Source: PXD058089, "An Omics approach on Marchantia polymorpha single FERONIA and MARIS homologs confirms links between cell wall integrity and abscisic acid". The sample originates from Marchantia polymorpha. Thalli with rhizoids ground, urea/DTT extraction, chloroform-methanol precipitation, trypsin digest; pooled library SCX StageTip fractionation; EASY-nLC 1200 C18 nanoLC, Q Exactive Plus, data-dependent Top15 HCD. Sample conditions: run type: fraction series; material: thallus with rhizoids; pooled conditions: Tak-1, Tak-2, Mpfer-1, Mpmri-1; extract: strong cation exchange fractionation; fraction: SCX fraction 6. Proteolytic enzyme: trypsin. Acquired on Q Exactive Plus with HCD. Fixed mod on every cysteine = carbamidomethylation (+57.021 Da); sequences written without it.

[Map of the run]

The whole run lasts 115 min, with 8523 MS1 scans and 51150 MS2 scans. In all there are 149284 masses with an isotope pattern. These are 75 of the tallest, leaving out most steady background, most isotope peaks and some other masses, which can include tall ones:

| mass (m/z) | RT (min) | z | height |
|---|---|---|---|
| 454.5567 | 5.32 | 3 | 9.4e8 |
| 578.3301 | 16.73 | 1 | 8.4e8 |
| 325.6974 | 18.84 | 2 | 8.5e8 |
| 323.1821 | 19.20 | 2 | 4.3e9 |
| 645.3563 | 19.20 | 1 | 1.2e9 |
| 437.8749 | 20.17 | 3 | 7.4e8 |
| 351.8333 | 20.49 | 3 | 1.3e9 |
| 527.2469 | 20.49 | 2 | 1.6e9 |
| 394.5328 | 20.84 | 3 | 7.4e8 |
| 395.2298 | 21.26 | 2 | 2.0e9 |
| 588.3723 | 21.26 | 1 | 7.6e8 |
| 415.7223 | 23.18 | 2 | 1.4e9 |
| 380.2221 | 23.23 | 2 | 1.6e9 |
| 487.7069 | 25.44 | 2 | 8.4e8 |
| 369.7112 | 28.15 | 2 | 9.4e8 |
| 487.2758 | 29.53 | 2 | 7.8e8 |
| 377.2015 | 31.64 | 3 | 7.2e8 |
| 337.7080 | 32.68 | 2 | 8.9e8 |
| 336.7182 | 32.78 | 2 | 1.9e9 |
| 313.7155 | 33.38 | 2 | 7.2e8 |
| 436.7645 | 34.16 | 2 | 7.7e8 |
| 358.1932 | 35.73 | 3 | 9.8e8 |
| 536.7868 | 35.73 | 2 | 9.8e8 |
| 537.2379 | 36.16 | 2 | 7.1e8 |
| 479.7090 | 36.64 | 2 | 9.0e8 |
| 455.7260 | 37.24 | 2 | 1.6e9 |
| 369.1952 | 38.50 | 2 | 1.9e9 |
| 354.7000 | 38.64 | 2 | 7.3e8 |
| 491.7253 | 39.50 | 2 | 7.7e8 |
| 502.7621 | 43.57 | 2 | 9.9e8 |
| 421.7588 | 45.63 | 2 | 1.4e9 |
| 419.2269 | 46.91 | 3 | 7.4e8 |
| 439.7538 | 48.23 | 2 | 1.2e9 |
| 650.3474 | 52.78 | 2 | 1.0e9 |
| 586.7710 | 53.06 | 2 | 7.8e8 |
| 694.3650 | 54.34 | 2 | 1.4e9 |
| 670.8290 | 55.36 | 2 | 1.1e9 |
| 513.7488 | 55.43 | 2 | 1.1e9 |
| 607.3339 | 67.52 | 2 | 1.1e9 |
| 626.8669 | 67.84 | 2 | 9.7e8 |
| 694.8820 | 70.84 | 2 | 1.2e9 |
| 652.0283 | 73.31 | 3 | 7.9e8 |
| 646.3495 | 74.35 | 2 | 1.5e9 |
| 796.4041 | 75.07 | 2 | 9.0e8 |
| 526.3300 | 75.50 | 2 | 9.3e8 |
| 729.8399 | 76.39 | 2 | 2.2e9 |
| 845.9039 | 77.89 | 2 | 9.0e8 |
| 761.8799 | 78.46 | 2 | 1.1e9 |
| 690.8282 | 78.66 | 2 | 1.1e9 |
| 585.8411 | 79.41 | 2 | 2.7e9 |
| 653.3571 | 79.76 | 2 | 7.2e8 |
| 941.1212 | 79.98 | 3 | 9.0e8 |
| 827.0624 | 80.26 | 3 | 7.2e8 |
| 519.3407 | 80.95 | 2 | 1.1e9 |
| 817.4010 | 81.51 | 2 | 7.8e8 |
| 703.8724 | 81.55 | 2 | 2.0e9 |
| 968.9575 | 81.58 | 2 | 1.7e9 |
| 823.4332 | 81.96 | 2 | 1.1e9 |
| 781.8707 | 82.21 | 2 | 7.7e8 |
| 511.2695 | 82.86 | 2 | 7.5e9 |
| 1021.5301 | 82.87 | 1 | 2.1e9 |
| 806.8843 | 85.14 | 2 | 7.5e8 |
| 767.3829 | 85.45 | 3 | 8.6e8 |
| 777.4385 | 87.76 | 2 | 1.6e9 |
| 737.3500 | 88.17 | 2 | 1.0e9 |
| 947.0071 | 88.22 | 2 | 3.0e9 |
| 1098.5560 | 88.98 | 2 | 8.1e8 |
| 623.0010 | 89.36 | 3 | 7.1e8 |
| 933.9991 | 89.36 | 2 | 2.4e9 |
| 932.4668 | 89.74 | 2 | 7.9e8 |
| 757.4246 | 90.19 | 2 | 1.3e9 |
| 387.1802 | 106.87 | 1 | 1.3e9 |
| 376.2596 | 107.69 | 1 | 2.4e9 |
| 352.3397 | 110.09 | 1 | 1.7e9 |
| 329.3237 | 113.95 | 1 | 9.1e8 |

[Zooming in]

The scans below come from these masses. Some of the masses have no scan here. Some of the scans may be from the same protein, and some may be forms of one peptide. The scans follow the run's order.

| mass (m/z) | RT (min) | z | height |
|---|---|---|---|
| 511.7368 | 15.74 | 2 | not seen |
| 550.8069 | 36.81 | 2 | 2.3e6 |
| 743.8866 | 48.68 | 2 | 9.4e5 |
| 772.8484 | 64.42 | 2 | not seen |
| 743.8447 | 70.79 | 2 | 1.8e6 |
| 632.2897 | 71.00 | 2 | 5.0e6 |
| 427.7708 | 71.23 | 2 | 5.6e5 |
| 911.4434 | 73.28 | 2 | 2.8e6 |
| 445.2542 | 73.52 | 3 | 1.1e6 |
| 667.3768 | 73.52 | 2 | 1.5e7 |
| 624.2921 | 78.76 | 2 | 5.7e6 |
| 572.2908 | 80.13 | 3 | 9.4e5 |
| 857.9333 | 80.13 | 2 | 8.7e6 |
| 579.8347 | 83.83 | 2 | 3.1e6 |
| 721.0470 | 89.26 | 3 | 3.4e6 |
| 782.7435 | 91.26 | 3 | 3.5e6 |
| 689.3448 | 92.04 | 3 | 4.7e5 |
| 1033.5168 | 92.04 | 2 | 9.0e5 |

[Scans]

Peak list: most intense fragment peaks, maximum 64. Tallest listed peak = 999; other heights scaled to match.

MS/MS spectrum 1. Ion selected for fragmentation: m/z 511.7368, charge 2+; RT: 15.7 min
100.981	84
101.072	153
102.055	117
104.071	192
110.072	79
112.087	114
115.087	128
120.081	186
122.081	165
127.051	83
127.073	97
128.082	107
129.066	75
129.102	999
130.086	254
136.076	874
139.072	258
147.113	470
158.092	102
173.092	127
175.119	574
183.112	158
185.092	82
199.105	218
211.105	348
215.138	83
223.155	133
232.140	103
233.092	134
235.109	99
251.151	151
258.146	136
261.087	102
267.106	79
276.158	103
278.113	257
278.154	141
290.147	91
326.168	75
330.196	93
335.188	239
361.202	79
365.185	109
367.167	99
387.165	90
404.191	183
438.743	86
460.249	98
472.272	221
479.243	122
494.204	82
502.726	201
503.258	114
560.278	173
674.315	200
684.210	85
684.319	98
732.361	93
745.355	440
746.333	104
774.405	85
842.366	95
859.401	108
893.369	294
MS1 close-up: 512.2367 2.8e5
Possible identities:
* YNANGVNDR: confident
Protein: Phosphate-induced protein 1 (AXG93_2374s1090, A0A176WJN8)
Assignments:
100.981	84	n/a
101.072	153	n/a
102.055	117	n/a
104.071	192	n/a
110.072	79	n/a
112.087	114	imm R-17
115.087	128	n/a
120.081	186	n/a
122.081	165	n/a
127.051	83	n/a
127.073	97	n/a
128.082	107	n/a
129.066	75	n/a
129.102	999	n/a
130.086	254	n/a
136.076	874	imm Y
139.072	258	n/a
147.113	470	n/a
158.092	102	y1-17
173.092	127	n/a
175.119	574	y1
183.112	158	n/a
185.092	82	n/a
199.105	218	n/a
211.105	348	n/a
215.138	83	n/a
223.155	133	n/a
232.140	103	n/a
233.092	134	n/a
235.109	99	n/a
251.151	151	n/a
258.146	136	n/a
261.087	102	b2-17
267.106	79	n/a
276.158	103	n/a
278.113	257	b2
278.154	141	n/a
290.147	91	y2
326.168	75	n/a
330.196	93	n/a
335.188	239	n/a
361.202	79	n/a
365.185	109	n/a
367.167	99	n/a
387.165	90	y3-17
404.191	183	y3
438.743	86	n/a
460.249	98	n/a
472.272	221	n/a
479.243	122	n/a
494.204	82	n/a
502.726	201	p-18^2+
503.258	114	y4
560.278	173	y5
674.315	200	y6
684.210	85	n/a
684.319	98	n/a
732.361	93	n/a
745.355	440	y7
746.333	104	n/a
774.405	85	n/a
842.366	95	y8-17
859.401	108	y8
893.369	294	n/a

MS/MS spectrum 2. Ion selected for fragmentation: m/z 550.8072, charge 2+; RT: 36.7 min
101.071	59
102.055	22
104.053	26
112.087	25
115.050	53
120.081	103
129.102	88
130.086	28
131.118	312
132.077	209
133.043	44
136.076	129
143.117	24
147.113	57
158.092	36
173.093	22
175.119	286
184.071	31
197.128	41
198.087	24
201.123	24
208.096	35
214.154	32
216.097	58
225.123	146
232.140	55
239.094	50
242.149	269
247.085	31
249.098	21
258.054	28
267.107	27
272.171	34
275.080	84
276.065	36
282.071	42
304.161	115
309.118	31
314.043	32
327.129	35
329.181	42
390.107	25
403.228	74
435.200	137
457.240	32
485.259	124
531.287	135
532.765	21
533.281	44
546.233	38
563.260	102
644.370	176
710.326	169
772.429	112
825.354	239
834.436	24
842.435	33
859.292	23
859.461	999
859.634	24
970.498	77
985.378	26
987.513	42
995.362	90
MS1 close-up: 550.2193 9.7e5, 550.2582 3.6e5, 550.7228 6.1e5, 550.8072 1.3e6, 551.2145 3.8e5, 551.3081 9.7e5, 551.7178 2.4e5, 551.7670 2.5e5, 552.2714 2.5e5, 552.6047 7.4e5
Possible identities:
* LQSQLQVER: confident
Protein: Rho-GAP domain-containing protein (MARPO_0008s0253, A0A2R6XN26)
Assignments:
101.071	59	imm Q
102.055	22	imm E
104.053	26	n/a
112.087	25	imm R-17
115.050	53	n/a
120.081	103	n/a
129.102	88	n/a
130.086	28	n/a
131.118	312	n/a
132.077	209	n/a
133.043	44	n/a
136.076	129	n/a
143.117	24	n/a
147.113	57	n/a
158.092	36	y1-17
173.093	22	n/a
175.119	286	y1
184.071	31	n/a
197.128	41	n/a
198.087	24	internal-QS-18
201.123	24	n/a
208.096	35	n/a
214.154	32	a2
216.097	58	internal-QS
225.123	146	b2-17
232.140	55	n/a
239.094	50	n/a
242.149	269	b2
247.085	31	n/a
249.098	21	n/a
258.054	28	n/a
267.107	27	n/a
272.171	34	n/a
275.080	84	n/a
276.065	36	n/a
282.071	42	n/a
304.161	115	y2
309.118	31	n/a
314.043	32	n/a
327.129	35	n/a
329.181	42	b3
390.107	25	n/a
403.228	74	y3
435.200	137	n/a
457.240	32	b4
485.259	124	y8-18^2+
531.287	135	y4
532.765	21	n/a
533.281	44	n/a
546.233	38	n/a
563.260	102	n/a
644.370	176	y5
710.326	169	n/a
772.429	112	y6
825.354	239	n/a
834.436	24	n/a
842.435	33	y7-17
859.292	23	n/a
859.461	999	y7
859.634	24	n/a
970.498	77	y8-17
985.378	26	n/a
987.513	42	y8
995.362	90	n/a
Probable co-eluting peptide: NCDFQMER (2+), giving 275.080: b2; 390.107: b3; 435.200: y3; 563.260: y4; 710.326: y5; 825.354: y6; 985.378: y7

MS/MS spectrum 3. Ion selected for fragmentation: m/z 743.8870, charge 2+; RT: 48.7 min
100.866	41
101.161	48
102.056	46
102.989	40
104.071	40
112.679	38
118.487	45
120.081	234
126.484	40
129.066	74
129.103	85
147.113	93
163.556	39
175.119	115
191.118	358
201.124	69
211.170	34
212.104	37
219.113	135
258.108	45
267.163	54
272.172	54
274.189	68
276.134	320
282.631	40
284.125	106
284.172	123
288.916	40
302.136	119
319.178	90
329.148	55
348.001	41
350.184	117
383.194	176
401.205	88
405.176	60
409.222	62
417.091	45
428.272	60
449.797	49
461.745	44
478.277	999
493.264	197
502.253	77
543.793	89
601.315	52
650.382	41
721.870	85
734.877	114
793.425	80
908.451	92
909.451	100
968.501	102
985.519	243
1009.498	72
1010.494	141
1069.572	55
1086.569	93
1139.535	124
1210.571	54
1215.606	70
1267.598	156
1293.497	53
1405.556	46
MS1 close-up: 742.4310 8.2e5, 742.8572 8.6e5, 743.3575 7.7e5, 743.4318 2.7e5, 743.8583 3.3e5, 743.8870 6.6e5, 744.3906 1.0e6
Possible identities:
* [Acetyl]-SATVTPAPYERPR: confident
Protein: Rho-GAP domain-containing protein (MARPO_0008s0253, A0A2R6XN26)
Assignments:
100.866	41	n/a
101.161	48	n/a
102.056	46	a1
102.989	40	n/a
104.071	40	n/a
112.679	38	n/a
118.487	45	n/a
120.081	234	n/a
126.484	40	n/a
129.066	74	n/a
129.103	85	n/a
147.113	93	n/a
163.556	39	n/a
175.119	115	y1
191.118	358	n/a
201.124	69	n/a
211.170	34	n/a
212.104	37	n/a
219.113	135	n/a
258.108	45	n/a
267.163	54	n/a
272.172	54	y2
274.189	68	n/a
276.134	320	n/a
282.631	40	n/a
284.125	106	b3-18
284.172	123	n/a
288.916	40	n/a
302.136	119	b3
319.178	90	n/a
329.148	55	n/a
348.001	41	n/a
350.184	117	n/a
383.194	176	b4-18
401.205	88	b4
405.176	60	n/a
409.222	62	y6^2+
417.091	45	n/a
428.272	60	y3
449.797	49	n/a
461.745	44	n/a
478.277	999	n/a
493.264	197	y8^2+
502.253	77	b5
543.793	89	y9^2+
601.315	52	n/a
650.382	41	n/a
721.870	85	n/a
734.877	114	p-18^2+
793.425	80	n/a
908.451	92	n/a
909.451	100	n/a
968.501	102	y8-17
985.519	243	y8
1009.498	72	n/a
1010.494	141	n/a
1069.572	55	n/a
1086.569	93	y9
1139.535	124	n/a
1210.571	54	n/a
1215.606	70	b11
1267.598	156	n/a
1293.497	53	n/a
1405.556	46	n/a
Probable co-eluting peptide: AFGAETDSLDPPHK (2+), giving 147.113: y1; 219.113: b2; 276.134: b3; 284.172: y2; 478.277: y4; 793.425: y7; 908.451: y8; 1009.498: y9

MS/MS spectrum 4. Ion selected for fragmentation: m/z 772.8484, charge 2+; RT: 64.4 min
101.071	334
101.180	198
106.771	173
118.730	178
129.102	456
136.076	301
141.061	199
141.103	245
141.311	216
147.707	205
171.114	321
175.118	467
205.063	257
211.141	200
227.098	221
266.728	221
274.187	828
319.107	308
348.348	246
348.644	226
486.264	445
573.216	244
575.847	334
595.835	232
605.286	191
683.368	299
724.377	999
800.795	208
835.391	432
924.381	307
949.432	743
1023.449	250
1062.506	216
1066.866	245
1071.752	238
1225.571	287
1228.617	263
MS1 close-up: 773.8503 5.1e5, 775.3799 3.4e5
Possible identities:
* M[Oxidation]GNYLNGYEPDVR as its M+1 isotope: confident
Protein: Rab3 GTPase-activating protein catalytic subunit (AXG93_2016s1320, A0A176VVE6)
Assignments:
101.071	334	n/a
101.180	198	n/a
106.771	173	n/a
118.730	178	n/a
129.102	456	n/a
136.076	301	imm Y
141.061	199	n/a
141.103	245	n/a
141.311	216	n/a
147.707	205	n/a
171.114	321	n/a
175.118	467	y1
205.063	257	b2
211.141	200	n/a
227.098	221	n/a
266.728	221	n/a
274.187	828	y2
319.107	308	b3
348.348	246	n/a
348.644	226	n/a
486.264	445	y4
573.216	244	n/a
575.847	334	n/a
595.835	232	n/a
605.286	191	n/a
683.368	299	n/a
724.377	999	n/a
800.795	208	n/a
835.391	432	y7
924.381	307	n/a
949.432	743	y8
1023.449	250	n/a
1062.506	216	y9
1066.866	245	n/a
1071.752	238	n/a
1225.571	287	y10
1228.617	263	n/a

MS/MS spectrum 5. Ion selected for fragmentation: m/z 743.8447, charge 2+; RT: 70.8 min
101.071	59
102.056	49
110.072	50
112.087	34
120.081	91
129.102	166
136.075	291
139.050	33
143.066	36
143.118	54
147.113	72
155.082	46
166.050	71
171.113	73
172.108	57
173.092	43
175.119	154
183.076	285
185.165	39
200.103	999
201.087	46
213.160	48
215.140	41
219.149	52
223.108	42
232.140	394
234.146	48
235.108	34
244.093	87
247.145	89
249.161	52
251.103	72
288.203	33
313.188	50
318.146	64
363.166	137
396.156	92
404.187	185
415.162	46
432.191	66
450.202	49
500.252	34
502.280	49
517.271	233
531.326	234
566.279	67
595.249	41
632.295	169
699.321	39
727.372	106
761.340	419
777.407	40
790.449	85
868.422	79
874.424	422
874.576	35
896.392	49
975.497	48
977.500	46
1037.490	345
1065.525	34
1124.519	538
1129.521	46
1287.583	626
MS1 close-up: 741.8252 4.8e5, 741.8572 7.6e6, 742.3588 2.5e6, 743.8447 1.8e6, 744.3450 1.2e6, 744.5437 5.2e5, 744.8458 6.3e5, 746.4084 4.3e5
Possible identities:
* AQYSYIEDIGDGR: confident
Protein: Chitosanase (Mp_4g10530, A0AAF6B8H3)
Assignments:
101.071	59	imm Q
102.056	49	imm E
110.072	50	n/a
112.087	34	imm R-17
120.081	91	n/a
129.102	166	n/a
136.075	291	imm Y
139.050	33	n/a
143.066	36	n/a
143.118	54	internal-IG-28
147.113	72	n/a
155.082	46	n/a
166.050	71	n/a
171.113	73	internal-IG
172.108	57	a2
173.092	43	n/a
175.119	154	y1
183.076	285	b2-17
185.165	39	n/a
200.103	999	b2
201.087	46	n/a
213.160	48	n/a
215.140	41	n/a
219.149	52	n/a
223.108	42	internal-YS-28
232.140	394	y2
234.146	48	n/a
235.108	34	n/a
244.093	87	n/a
247.145	89	n/a
249.161	52	n/a
251.103	72	internal-YS
288.203	33	n/a
313.188	50	n/a
318.146	64	n/a
363.166	137	b3
396.156	92	n/a
404.187	185	y4
415.162	46	n/a
432.191	66	b4-18
450.202	49	b4
500.252	34	n/a
502.280	49	n/a
517.271	233	y5
531.326	234	n/a
566.279	67	n/a
595.249	41	b5-18
632.295	169	y6
699.321	39	y12-18^2+
727.372	106	n/a
761.340	419	y7
777.407	40	n/a
790.449	85	n/a
868.422	79	n/a
874.424	422	y8
874.576	35	n/a
896.392	49	n/a
975.497	48	n/a
977.500	46	n/a
1037.490	345	y9
1065.525	34	n/a
1124.519	538	y10
1129.521	46	n/a
1287.583	626	y11

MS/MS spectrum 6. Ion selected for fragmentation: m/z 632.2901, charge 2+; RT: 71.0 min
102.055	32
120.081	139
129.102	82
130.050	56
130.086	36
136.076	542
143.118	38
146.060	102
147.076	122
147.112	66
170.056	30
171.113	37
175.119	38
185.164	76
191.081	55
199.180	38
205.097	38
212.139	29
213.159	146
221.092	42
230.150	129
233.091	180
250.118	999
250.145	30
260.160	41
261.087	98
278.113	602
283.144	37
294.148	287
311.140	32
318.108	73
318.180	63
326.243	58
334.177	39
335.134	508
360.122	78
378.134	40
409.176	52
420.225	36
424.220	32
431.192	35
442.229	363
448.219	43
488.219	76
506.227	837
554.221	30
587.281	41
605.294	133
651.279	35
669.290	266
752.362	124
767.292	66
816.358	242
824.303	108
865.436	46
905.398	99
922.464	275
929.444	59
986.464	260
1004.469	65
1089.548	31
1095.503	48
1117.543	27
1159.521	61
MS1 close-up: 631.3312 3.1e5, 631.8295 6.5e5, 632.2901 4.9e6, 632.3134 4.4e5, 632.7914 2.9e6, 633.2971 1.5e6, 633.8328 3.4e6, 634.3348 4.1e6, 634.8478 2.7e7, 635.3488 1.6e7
Possible identities:
* NYGLFYPDM[Oxidation]K: confident
Protein: glucan endo-1,3-beta-D-glucosidase (AXG93_2145s1230, A0A176VYF1)
Assignments:
102.055	32	n/a
120.081	139	imm F
129.102	82	y1-18
130.050	56	n/a
130.086	36	y1-17
136.076	542	imm Y
143.118	38	internal-GL-28
146.060	102	n/a
147.076	122	n/a
147.112	66	y1
170.056	30	n/a
171.113	37	internal-GL
175.119	38	n/a
185.164	76	n/a
191.081	55	n/a
199.180	38	n/a
205.097	38	n/a
212.139	29	n/a
213.159	146	n/a
221.092	42	internal-YG
230.150	129	y2-64
233.091	180	n/a
250.118	999	a2
250.145	30	n/a
260.160	41	n/a
261.087	98	b2-17
278.113	602	b2
283.144	37	internal-FY-28
294.148	287	y2
311.140	32	internal-FY
318.108	73	b3-17
318.180	63	internal-GLF
326.243	58	n/a
334.177	39	internal-YGL
335.134	508	b3
360.122	78	internal-PDM[Oxidation]
378.134	40	n/a
409.176	52	y3
420.225	36	a4
424.220	32	internal-LFY
431.192	35	b4-17
442.229	363	y4-64
448.219	43	b4
488.219	76	y4-18
506.227	837	y4
554.221	30	n/a
587.281	41	n/a
605.294	133	y5-64
651.279	35	y5-18
669.290	266	y5
752.362	124	y6-64
767.292	66	n/a
816.358	242	y6
824.303	108	n/a
865.436	46	n/a
905.398	99	n/a
922.464	275	y8-64
929.444	59	y7
986.464	260	y8
1004.469	65	n/a
1089.548	31	n/a
1095.503	48	n/a
1117.543	27	n/a
1159.521	61	n/a

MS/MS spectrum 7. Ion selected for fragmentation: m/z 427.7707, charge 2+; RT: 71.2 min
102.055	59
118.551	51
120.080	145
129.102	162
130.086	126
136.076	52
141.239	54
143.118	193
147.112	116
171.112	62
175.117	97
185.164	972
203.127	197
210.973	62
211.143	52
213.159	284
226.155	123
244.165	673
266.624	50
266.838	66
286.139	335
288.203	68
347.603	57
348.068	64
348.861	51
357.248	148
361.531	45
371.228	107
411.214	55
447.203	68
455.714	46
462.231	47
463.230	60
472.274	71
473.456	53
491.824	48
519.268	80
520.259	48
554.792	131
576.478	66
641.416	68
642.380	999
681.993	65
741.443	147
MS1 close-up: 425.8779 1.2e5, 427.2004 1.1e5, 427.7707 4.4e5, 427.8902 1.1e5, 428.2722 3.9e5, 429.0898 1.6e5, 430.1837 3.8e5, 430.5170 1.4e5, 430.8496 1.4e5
Possible identities:
* IVIDGLPK: leaning
Protein: Uncharacterized protein (AXG93_2334s1190, A0A176W644), if the peptide is right
Assignments:
102.055	59	n/a
118.551	51	n/a
120.080	145	n/a
129.102	162	y1-18
130.086	126	y1-17
136.076	52	n/a
141.239	54	n/a
143.118	193	internal-GL-28
147.112	116	y1
171.112	62	internal-GL
175.117	97	n/a
185.164	972	a2
203.127	197	n/a
210.973	62	n/a
211.143	52	internal-LP
213.159	284	b2
226.155	123	y2-18
244.165	673	y2
266.624	50	n/a
266.838	66	n/a
286.139	335	internal-IDG
288.203	68	n/a
347.603	57	n/a
348.068	64	n/a
348.861	51	n/a
357.248	148	y3
361.531	45	n/a
371.228	107	y7^2+
411.214	55	n/a
447.203	68	n/a
455.714	46	n/a
462.231	47	n/a
463.230	60	n/a
472.274	71	n/a
473.456	53	n/a
491.824	48	n/a
519.268	80	n/a
520.259	48	n/a
554.792	131	n/a
576.478	66	n/a
641.416	68	n/a
642.380	999	y6
681.993	65	n/a
741.443	147	y7

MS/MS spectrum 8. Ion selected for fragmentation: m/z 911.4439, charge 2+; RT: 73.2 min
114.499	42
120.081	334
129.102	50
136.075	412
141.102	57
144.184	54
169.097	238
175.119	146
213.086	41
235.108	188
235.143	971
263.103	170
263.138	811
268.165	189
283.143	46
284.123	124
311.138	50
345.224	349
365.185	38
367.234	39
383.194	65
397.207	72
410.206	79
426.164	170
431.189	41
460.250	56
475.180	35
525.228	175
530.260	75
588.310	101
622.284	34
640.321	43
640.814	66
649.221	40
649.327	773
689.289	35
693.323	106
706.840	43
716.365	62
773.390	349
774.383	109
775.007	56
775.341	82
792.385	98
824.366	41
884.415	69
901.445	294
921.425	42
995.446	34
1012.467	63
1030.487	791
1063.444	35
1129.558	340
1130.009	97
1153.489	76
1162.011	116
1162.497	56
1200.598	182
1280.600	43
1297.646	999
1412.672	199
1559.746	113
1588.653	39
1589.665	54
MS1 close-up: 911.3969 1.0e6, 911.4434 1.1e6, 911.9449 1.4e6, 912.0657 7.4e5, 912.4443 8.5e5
Possible identities:
* VYFDPAVEQGQQDGLR: confident
Protein: Chitosanase (Mp_4g10530, A0AAF6B8H3)
Assignments:
114.499	42	n/a
120.081	334	imm F
129.102	50	n/a
136.075	412	imm Y
141.102	57	internal-PA-28
144.184	54	n/a
169.097	238	internal-PA
175.119	146	y1
213.086	41	internal-DP
235.108	188	internal-FD-28
235.143	971	a2
263.103	170	internal-FD
263.138	811	b2
268.165	189	internal-PAV
283.143	46	internal-YF-28
284.123	124	internal-DPA
311.138	50	internal-YF
345.224	349	y3
365.185	38	n/a
367.234	39	n/a
383.194	65	internal-DPAV
397.207	72	internal-PAVE
410.206	79	b3
426.164	170	internal-YFD
431.189	41	internal-FDPA
460.250	56	y4
475.180	35	n/a
525.228	175	b4
530.260	75	n/a
588.310	101	y5
622.284	34	b5
640.321	43	y12-18^2+
640.814	66	y12-17^2+
649.221	40	n/a
649.327	773	y12^2+
689.289	35	n/a
693.323	106	b6
706.840	43	y13^2+
716.365	62	y6
773.390	349	y7
774.383	109	b7-18
775.007	56	n/a
775.341	82	n/a
792.385	98	b7
824.366	41	n/a
884.415	69	y8-17
901.445	294	y8
921.425	42	b8
995.446	34	n/a
1012.467	63	n/a
1030.487	791	y9
1063.444	35	n/a
1129.558	340	y10
1130.009	97	n/a
1153.489	76	n/a
1162.011	116	n/a
1162.497	56	n/a
1200.598	182	y11
1280.600	43	n/a
1297.646	999	y12
1412.672	199	y13
1559.746	113	y14
1588.653	39	n/a
1589.665	54	n/a

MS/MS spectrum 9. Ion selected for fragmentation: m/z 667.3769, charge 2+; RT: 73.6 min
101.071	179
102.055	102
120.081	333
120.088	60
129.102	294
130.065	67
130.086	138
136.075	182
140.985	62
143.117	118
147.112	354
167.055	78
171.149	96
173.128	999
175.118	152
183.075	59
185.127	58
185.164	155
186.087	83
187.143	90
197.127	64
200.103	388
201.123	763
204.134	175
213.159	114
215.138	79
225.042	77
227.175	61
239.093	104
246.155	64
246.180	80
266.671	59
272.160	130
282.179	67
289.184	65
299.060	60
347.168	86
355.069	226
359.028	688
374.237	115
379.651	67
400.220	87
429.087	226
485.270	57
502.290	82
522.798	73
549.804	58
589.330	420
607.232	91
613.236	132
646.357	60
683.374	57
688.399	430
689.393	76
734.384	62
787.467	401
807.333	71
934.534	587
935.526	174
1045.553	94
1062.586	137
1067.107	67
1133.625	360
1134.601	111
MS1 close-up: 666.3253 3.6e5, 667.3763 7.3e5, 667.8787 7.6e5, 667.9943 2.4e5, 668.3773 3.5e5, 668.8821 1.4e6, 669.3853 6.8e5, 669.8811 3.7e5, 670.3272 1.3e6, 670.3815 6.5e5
Possible identities:
* TVAQFVVSQGIGK: confident
Protein: glucan endo-1,3-beta-D-glucosidase (AXG93_2145s1230, A0A176VYF1)
Assignments:
101.071	179	imm Q
102.055	102	n/a
120.081	333	imm F
120.088	60	n/a
129.102	294	y1-18
130.065	67	n/a
130.086	138	y1-17
136.075	182	n/a
140.985	62	n/a
143.117	118	n/a
147.112	354	y1
167.055	78	n/a
171.149	96	n/a
173.128	999	a2
175.118	152	n/a
183.075	59	n/a
185.127	58	n/a
185.164	155	n/a
186.087	83	internal-QG
187.143	90	n/a
197.127	64	n/a
200.103	388	internal-AQ
201.123	763	b2
204.134	175	y2
213.159	114	n/a
215.138	79	n/a
225.042	77	n/a
227.175	61	n/a
239.093	104	n/a
246.155	64	n/a
246.180	80	n/a
266.671	59	n/a
272.160	130	b3
282.179	67	n/a
289.184	65	n/a
299.060	60	n/a
347.168	86	internal-AQF
355.069	226	n/a
359.028	688	n/a
374.237	115	y4
379.651	67	n/a
400.220	87	b4
429.087	226	n/a
485.270	57	y5-17
502.290	82	y5
522.798	73	y10-18^2+
549.804	58	n/a
589.330	420	y6
607.232	91	n/a
613.236	132	n/a
646.357	60	b6
683.374	57	n/a
688.399	430	y7
689.393	76	n/a
734.384	62	n/a
787.467	401	y8
807.333	71	n/a
934.534	587	y9
935.526	174	n/a
1045.553	94	y10-17
1062.586	137	y10
1067.107	67	n/a
1133.625	360	y11
1134.601	111	n/a

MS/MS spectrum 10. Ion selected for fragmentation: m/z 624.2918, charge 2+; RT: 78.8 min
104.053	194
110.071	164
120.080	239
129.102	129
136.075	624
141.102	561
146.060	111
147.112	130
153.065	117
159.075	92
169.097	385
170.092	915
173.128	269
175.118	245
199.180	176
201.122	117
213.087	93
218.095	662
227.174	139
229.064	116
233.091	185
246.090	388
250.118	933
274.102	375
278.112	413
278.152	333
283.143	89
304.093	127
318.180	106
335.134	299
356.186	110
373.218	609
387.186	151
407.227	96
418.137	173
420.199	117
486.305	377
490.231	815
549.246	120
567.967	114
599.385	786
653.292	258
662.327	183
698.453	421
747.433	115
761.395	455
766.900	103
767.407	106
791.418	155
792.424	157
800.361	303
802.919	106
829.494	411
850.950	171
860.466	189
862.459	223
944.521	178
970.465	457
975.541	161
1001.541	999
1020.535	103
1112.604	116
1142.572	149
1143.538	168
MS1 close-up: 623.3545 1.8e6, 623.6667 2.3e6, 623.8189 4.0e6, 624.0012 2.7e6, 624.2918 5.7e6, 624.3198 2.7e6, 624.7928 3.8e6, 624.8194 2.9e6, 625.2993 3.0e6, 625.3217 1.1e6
Relative to scan 6, this peptide measures about 16.00 Da lighter. Recurring here: scan 6's b2, b3 and y1. Moved by the same mass: that scan's y2 to 278.152, y4 to 490.231, y5 to 653.292, y6 to 800.361, y8 to 970.465.
Possible identities:
* NYGLFYPDMK: confident
Protein: glucan endo-1,3-beta-D-glucosidase (AXG93_2145s1230, A0A176VYF1)
Assignments:
104.053	194	imm M
110.071	164	n/a
120.080	239	imm F
129.102	129	y1-18
136.075	624	imm Y
141.102	561	n/a
146.060	111	n/a
147.112	130	y1
153.065	117	n/a
159.075	92	n/a
169.097	385	n/a
170.092	915	n/a
173.128	269	n/a
175.118	245	n/a
199.180	176	n/a
201.122	117	n/a
213.087	93	n/a
218.095	662	n/a
227.174	139	n/a
229.064	116	n/a
233.091	185	n/a
246.090	388	n/a
250.118	933	a2
274.102	375	n/a
278.112	413	b2
278.152	333	y2
283.143	89	n/a
304.093	127	n/a
318.180	106	internal-GLF
335.134	299	b3
356.186	110	n/a
373.218	609	n/a
387.186	151	n/a
407.227	96	n/a
418.137	173	n/a
420.199	117	n/a
486.305	377	n/a
490.231	815	y4
549.246	120	n/a
567.967	114	n/a
599.385	786	n/a
653.292	258	y5
662.327	183	n/a
698.453	421	n/a
747.433	115	n/a
761.395	455	n/a
766.900	103	n/a
767.407	106	n/a
791.418	155	n/a
792.424	157	n/a
800.361	303	y6
802.919	106	n/a
829.494	411	n/a
850.950	171	n/a
860.466	189	n/a
862.459	223	n/a
944.521	178	n/a
970.465	457	y8
975.541	161	n/a
1001.541	999	n/a
1020.535	103	n/a
1112.604	116	n/a
1142.572	149	n/a
1143.538	168	n/a
Probable co-eluting peptide: NMGDMVLLPTR (2+), giving 175.118: y1; 246.090: b2; 373.218: y3; 418.137: b4; 599.385: y5; 698.453: y6; 829.494: y7; 944.521: y8; 1001.541: y9

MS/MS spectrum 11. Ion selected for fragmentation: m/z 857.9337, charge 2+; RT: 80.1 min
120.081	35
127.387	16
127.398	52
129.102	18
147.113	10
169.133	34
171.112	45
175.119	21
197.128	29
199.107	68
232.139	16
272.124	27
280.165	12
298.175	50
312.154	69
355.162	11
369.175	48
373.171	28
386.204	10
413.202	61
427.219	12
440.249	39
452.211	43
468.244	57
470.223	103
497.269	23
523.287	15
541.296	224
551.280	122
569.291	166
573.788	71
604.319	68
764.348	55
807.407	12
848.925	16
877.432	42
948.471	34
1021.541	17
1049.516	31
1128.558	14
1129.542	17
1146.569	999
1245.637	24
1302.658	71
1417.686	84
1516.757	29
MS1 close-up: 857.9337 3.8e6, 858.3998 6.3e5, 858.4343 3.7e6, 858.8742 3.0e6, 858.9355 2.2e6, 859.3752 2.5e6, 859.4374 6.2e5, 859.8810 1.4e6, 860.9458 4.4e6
Possible identities:
* TPVDGVPTALCPFQGR: confident
Protein: DNA damage-binding protein 1 (AXG93_1838s1280, A0A176WEZ4)
Assignments:
120.081	35	imm F
127.387	16	n/a
127.398	52	n/a
129.102	18	n/a
147.113	10	n/a
169.133	34	internal-PV-28
171.112	45	a2
175.119	21	y1
197.128	29	internal-PV
199.107	68	b2
232.139	16	y2
272.124	27	internal-VDG
280.165	12	b3-18
298.175	50	b3
312.154	69	internal-PVD
355.162	11	n/a
369.175	48	internal-PVDG
373.171	28	n/a
386.204	10	n/a
413.202	61	b4
427.219	12	n/a
440.249	39	n/a
452.211	43	b5-18
468.244	57	internal-PVDGV
470.223	103	b5
497.269	23	n/a
523.287	15	n/a
541.296	224	a6
551.280	122	b6-18
569.291	166	b6
573.788	71	y10^2+
604.319	68	y5
764.348	55	y6
807.407	12	y15^2+
848.925	16	p-18^2+
877.432	42	y7
948.471	34	y8
1021.541	17	n/a
1049.516	31	y9
1128.558	14	y10-18
1129.542	17	y10-17
1146.569	999	y10
1245.637	24	y11
1302.658	71	y12
1417.686	84	y13
1516.757	29	y14

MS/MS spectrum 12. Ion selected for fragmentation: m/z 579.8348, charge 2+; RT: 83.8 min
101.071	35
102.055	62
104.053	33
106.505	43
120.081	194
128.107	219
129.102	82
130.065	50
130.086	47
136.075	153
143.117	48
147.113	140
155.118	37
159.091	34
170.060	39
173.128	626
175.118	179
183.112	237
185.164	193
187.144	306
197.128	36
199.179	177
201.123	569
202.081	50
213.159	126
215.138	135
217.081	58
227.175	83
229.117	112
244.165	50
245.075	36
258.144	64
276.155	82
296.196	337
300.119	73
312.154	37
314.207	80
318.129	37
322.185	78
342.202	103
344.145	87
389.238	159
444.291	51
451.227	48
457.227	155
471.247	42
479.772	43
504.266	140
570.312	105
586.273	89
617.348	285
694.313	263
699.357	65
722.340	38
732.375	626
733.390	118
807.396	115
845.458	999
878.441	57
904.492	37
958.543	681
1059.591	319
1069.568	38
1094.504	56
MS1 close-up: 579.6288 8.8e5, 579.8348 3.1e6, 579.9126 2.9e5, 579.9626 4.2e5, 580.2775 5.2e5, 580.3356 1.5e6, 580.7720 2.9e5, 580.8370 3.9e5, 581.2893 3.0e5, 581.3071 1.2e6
Possible identities:
* VTILDLDLEK: confident
Protein: Phospholipase D (MARPO_0191s0011, A0A2R6W160)
Assignments:
101.071	35	n/a
102.055	62	imm E
104.053	33	n/a
106.505	43	n/a
120.081	194	n/a
128.107	219	n/a
129.102	82	y1-18
130.065	50	n/a
130.086	47	y1-17
136.075	153	n/a
143.117	48	n/a
147.113	140	y1
155.118	37	n/a
159.091	34	n/a
170.060	39	n/a
173.128	626	a2
175.118	179	n/a
183.112	237	b2-18
185.164	193	n/a
187.144	306	internal-TI-28
197.128	36	internal-TI-18
199.179	177	internal-IL-28
201.123	569	b2
202.081	50	n/a
213.159	126	n/a
215.138	135	internal-TI
217.081	58	n/a
227.175	83	internal-IL
229.117	112	internal-LD
244.165	50	n/a
245.075	36	n/a
258.144	64	y2-18
276.155	82	y2
296.196	337	b3-18
300.119	73	n/a
312.154	37	n/a
314.207	80	b3
318.129	37	n/a
322.185	78	n/a
342.202	103	internal-ILD
344.145	87	internal-DLD
389.238	159	y3
444.291	51	n/a
451.227	48	n/a
457.227	155	internal-LDLD
471.247	42	internal-LDLE
479.772	43	y8^2+
504.266	140	y4
570.312	105	n/a
586.273	89	n/a
617.348	285	y5
694.313	263	n/a
699.357	65	n/a
722.340	38	n/a
732.375	626	y6
733.390	118	n/a
807.396	115	n/a
845.458	999	y7
878.441	57	n/a
904.492	37	n/a
958.543	681	y8
1059.591	319	y9
1069.568	38	n/a
1094.504	56	n/a
Probable co-eluting peptide: IVTSEIDTALNEEFR (3+), giving 175.118: y1; 213.159: b2; 322.185: y2; 451.227: y3; 694.313: y5; 807.396: y6; 1094.504: y9

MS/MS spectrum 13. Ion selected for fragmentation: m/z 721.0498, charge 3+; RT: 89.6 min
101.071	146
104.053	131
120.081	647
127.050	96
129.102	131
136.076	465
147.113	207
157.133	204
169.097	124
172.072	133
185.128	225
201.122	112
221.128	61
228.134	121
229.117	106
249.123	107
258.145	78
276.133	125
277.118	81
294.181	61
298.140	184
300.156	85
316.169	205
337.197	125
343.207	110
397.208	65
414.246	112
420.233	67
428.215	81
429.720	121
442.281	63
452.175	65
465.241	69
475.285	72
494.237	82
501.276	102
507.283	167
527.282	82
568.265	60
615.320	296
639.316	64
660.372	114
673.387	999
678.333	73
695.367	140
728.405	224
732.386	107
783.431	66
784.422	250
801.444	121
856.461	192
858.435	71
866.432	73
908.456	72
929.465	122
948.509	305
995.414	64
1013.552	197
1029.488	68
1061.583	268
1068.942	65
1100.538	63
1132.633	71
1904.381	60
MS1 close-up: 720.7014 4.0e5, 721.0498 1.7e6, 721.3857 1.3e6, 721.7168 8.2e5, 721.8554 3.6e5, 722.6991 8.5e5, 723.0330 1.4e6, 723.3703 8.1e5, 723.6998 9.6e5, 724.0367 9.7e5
Possible identities:
* GNPAEVALNYALFQPTTQVK: confident
Protein: glucan endo-1,3-beta-D-glucosidase (AXG93_2145s1230, A0A176VYF1)
Assignments:
101.071	146	imm Q
104.053	131	n/a
120.081	647	imm F
127.050	96	n/a
129.102	131	y1-18
136.076	465	imm Y
147.113	207	y1
157.133	204	internal-AL-28
169.097	124	internal-PA
172.072	133	b2
185.128	225	internal-AL
201.122	112	internal-EV-28
221.128	61	n/a
228.134	121	internal-LN
229.117	106	internal-EV
249.123	107	n/a
258.145	78	n/a
276.133	125	internal-FQ
277.118	81	n/a
294.181	61	n/a
298.140	184	internal-PAE
300.156	85	internal-AEV
316.169	205	n/a
337.197	125	y6^2+
343.207	110	n/a
397.208	65	internal-PAEV
414.246	112	n/a
420.233	67	n/a
428.215	81	internal-QPTT
429.720	121	n/a
442.281	63	n/a
452.175	65	b5-17
465.241	69	n/a
475.285	72	y4
494.237	82	n/a
501.276	102	n/a
507.283	167	n/a
527.282	82	internal-PTTQV
568.265	60	b6
615.320	296	n/a
639.316	64	b7
660.372	114	n/a
673.387	999	y6
678.333	73	n/a
695.367	140	n/a
728.405	224	n/a
732.386	107	n/a
783.431	66	y7-18
784.422	250	y7-17
801.444	121	y7
856.461	192	n/a
858.435	71	n/a
866.432	73	b9
908.456	72	n/a
929.465	122	n/a
948.509	305	y8
995.414	64	n/a
1013.552	197	n/a
1029.488	68	b10
1061.583	268	y9
1068.942	65	n/a
1100.538	63	b11
1132.633	71	y10
1904.381	60	n/a

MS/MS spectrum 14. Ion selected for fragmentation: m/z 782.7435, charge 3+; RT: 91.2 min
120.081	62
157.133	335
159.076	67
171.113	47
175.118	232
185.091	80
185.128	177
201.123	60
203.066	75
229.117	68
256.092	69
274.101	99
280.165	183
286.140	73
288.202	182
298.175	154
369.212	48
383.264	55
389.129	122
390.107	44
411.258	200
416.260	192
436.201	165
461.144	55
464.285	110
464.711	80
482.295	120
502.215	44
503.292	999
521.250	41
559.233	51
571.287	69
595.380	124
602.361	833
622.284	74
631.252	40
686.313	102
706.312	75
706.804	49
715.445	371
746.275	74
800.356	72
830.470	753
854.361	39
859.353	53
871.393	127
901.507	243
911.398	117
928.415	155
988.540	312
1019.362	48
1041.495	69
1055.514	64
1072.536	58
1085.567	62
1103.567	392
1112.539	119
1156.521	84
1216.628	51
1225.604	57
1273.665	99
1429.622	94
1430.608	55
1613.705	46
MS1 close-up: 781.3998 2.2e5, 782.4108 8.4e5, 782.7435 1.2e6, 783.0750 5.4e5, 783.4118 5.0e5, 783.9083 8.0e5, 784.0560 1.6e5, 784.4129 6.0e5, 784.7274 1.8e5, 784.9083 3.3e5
Possible identities: no reliable match

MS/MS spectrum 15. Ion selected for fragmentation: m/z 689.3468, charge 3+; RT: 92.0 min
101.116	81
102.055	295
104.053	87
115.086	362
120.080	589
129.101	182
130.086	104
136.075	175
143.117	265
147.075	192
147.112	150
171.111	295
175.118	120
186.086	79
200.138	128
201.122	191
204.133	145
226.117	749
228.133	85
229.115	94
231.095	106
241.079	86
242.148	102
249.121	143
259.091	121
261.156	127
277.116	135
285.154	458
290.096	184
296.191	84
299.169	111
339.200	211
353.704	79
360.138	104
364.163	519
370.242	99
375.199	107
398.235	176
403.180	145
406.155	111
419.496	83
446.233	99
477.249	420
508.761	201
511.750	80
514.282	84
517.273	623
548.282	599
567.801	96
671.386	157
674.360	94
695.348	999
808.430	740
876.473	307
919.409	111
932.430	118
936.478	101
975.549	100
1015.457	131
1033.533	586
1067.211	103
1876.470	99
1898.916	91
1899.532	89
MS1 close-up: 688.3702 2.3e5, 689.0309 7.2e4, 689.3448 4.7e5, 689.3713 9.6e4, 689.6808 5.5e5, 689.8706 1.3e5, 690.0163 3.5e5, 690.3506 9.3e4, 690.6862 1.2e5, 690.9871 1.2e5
Possible identities:
* VANLFEEETPQLFALCGK: confident
Protein: DNA damage-binding protein 1 (AXG93_1838s1280, A0A176WEZ4)
Assignments:
101.116	81	n/a
102.055	295	imm E
104.053	87	n/a
115.086	362	n/a
120.080	589	imm F
129.101	182	y1-18
130.086	104	y1-17
136.075	175	n/a
143.117	265	a2
147.075	192	n/a
147.112	150	y1
171.111	295	b2
175.118	120	n/a
186.086	79	internal-AN
200.138	128	internal-NL-28
201.122	191	n/a
204.133	145	y2
226.117	749	internal-PQ
228.133	85	internal-NL
229.115	94	n/a
231.095	106	internal-ET
241.079	86	internal-EE-18
242.148	102	internal-QL
249.121	143	internal-FE-28
259.091	121	internal-EE
261.156	127	internal-LF
277.116	135	internal-FE
285.154	458	b3
290.096	184	n/a
296.191	84	n/a
299.169	111	internal-ANL
339.200	211	internal-PQL
353.704	79	n/a
360.138	104	internal-EET
364.163	519	y3
370.242	99	a4
375.199	107	internal-NLF
398.235	176	b4
403.180	145	n/a
406.155	111	internal-FEE
419.496	83	n/a
446.233	99	internal-ANLF
477.249	420	y4
508.761	201	y9-17^2+
511.750	80	n/a
514.282	84	n/a
517.273	623	y9^2+
548.282	599	y5
567.801	96	y10^2+
671.386	157	n/a
674.360	94	n/a
695.348	999	y6
808.430	740	y7
876.473	307	n/a
919.409	111	n/a
932.430	118	b8
936.478	101	n/a
975.549	100	n/a
1015.457	131	b9-18
1033.533	586	y9
1067.211	103	n/a
1876.470	99	n/a
1898.916	91	n/a
1899.532	89	n/a

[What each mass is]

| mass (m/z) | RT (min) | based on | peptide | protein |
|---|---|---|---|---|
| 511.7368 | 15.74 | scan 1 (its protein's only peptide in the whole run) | YNANGVNDR | Phosphate-induced protein 1 (A0A176WJN8) (rests on one peptide) |
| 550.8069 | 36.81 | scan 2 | LQSQLQVER | Rho-GAP domain-containing protein (A0A2R6XN26) |
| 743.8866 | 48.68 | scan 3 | [Acetyl]-SATVTPAPYERPR | Rho-GAP domain-containing protein (A0A2R6XN26) |
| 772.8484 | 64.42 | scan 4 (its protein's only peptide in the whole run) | M[Oxidation]GNYLNGYEPDVR as its M+1 isotope | Rab3 GTPase-activating protein catalytic subunit (A0A176VVE6) (rests on one peptide) |
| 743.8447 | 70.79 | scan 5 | AQYSYIEDIGDGR | Chitosanase (A0AAF6B8H3) |
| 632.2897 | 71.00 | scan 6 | NYGLFYPDM[Oxidation]K | glucan endo-1,3-beta-D-glucosidase (A0A176VYF1) |
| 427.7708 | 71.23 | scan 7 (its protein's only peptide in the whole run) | IVIDGLPK (uncertain) | Uncharacterized protein (A0A176W644), if the peptide is right (rests on one peptide) |
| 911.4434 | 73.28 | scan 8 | VYFDPAVEQGQQDGLR | Chitosanase (A0AAF6B8H3) |
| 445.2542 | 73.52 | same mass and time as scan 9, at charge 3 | TVAQFVVSQGIGK | glucan endo-1,3-beta-D-glucosidase (A0A176VYF1) |
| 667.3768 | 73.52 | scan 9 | TVAQFVVSQGIGK | glucan endo-1,3-beta-D-glucosidase (A0A176VYF1) |
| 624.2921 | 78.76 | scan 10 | NYGLFYPDMK | glucan endo-1,3-beta-D-glucosidase (A0A176VYF1) |
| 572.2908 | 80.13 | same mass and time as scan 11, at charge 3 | TPVDGVPTALCPFQGR | DNA damage-binding protein 1 (A0A176WEZ4) |
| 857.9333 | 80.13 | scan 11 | TPVDGVPTALCPFQGR | DNA damage-binding protein 1 (A0A176WEZ4) |
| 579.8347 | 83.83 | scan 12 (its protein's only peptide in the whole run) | VTILDLDLEK | Phospholipase D (A0A2R6W160) (rests on one peptide) |
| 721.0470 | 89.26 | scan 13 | GNPAEVALNYALFQPTTQVK | glucan endo-1,3-beta-D-glucosidase (A0A176VYF1) |
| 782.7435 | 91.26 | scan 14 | unknown | - |
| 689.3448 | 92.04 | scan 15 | VANLFEEETPQLFALCGK | DNA damage-binding protein 1 (A0A176WEZ4) |
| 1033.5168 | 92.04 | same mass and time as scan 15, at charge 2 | VANLFEEETPQLFALCGK | DNA damage-binding protein 1 (A0A176WEZ4) |

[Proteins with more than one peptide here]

- Scans 2 and 3: 2 peptides of Rho-GAP domain-containing protein (MARPO_0008s0253, A0A2R6XN26). These scans cover residues 2-14 and 634-642 of its 948 residues.
- Scans 5 and 8: 2 peptides of Chitosanase (Mp_4g10530, A0AAF6B8H3). These scans cover residues 57-69 and 148-163 of its 264 residues.
- Scans 6, 9, 10 and 13: 3 peptides of glucan endo-1,3-beta-D-glucosidase (AXG93_2145s1230, A0A176VYF1). These scans cover residues 122-134, 288-307 and 411-420 of its 538 residues.
- Scans 11 and 15: 2 peptides of DNA damage-binding protein 1 (AXG93_1838s1280, A0A176WEZ4). These scans cover residues 411-428 and 941-956 of its 1214 residues.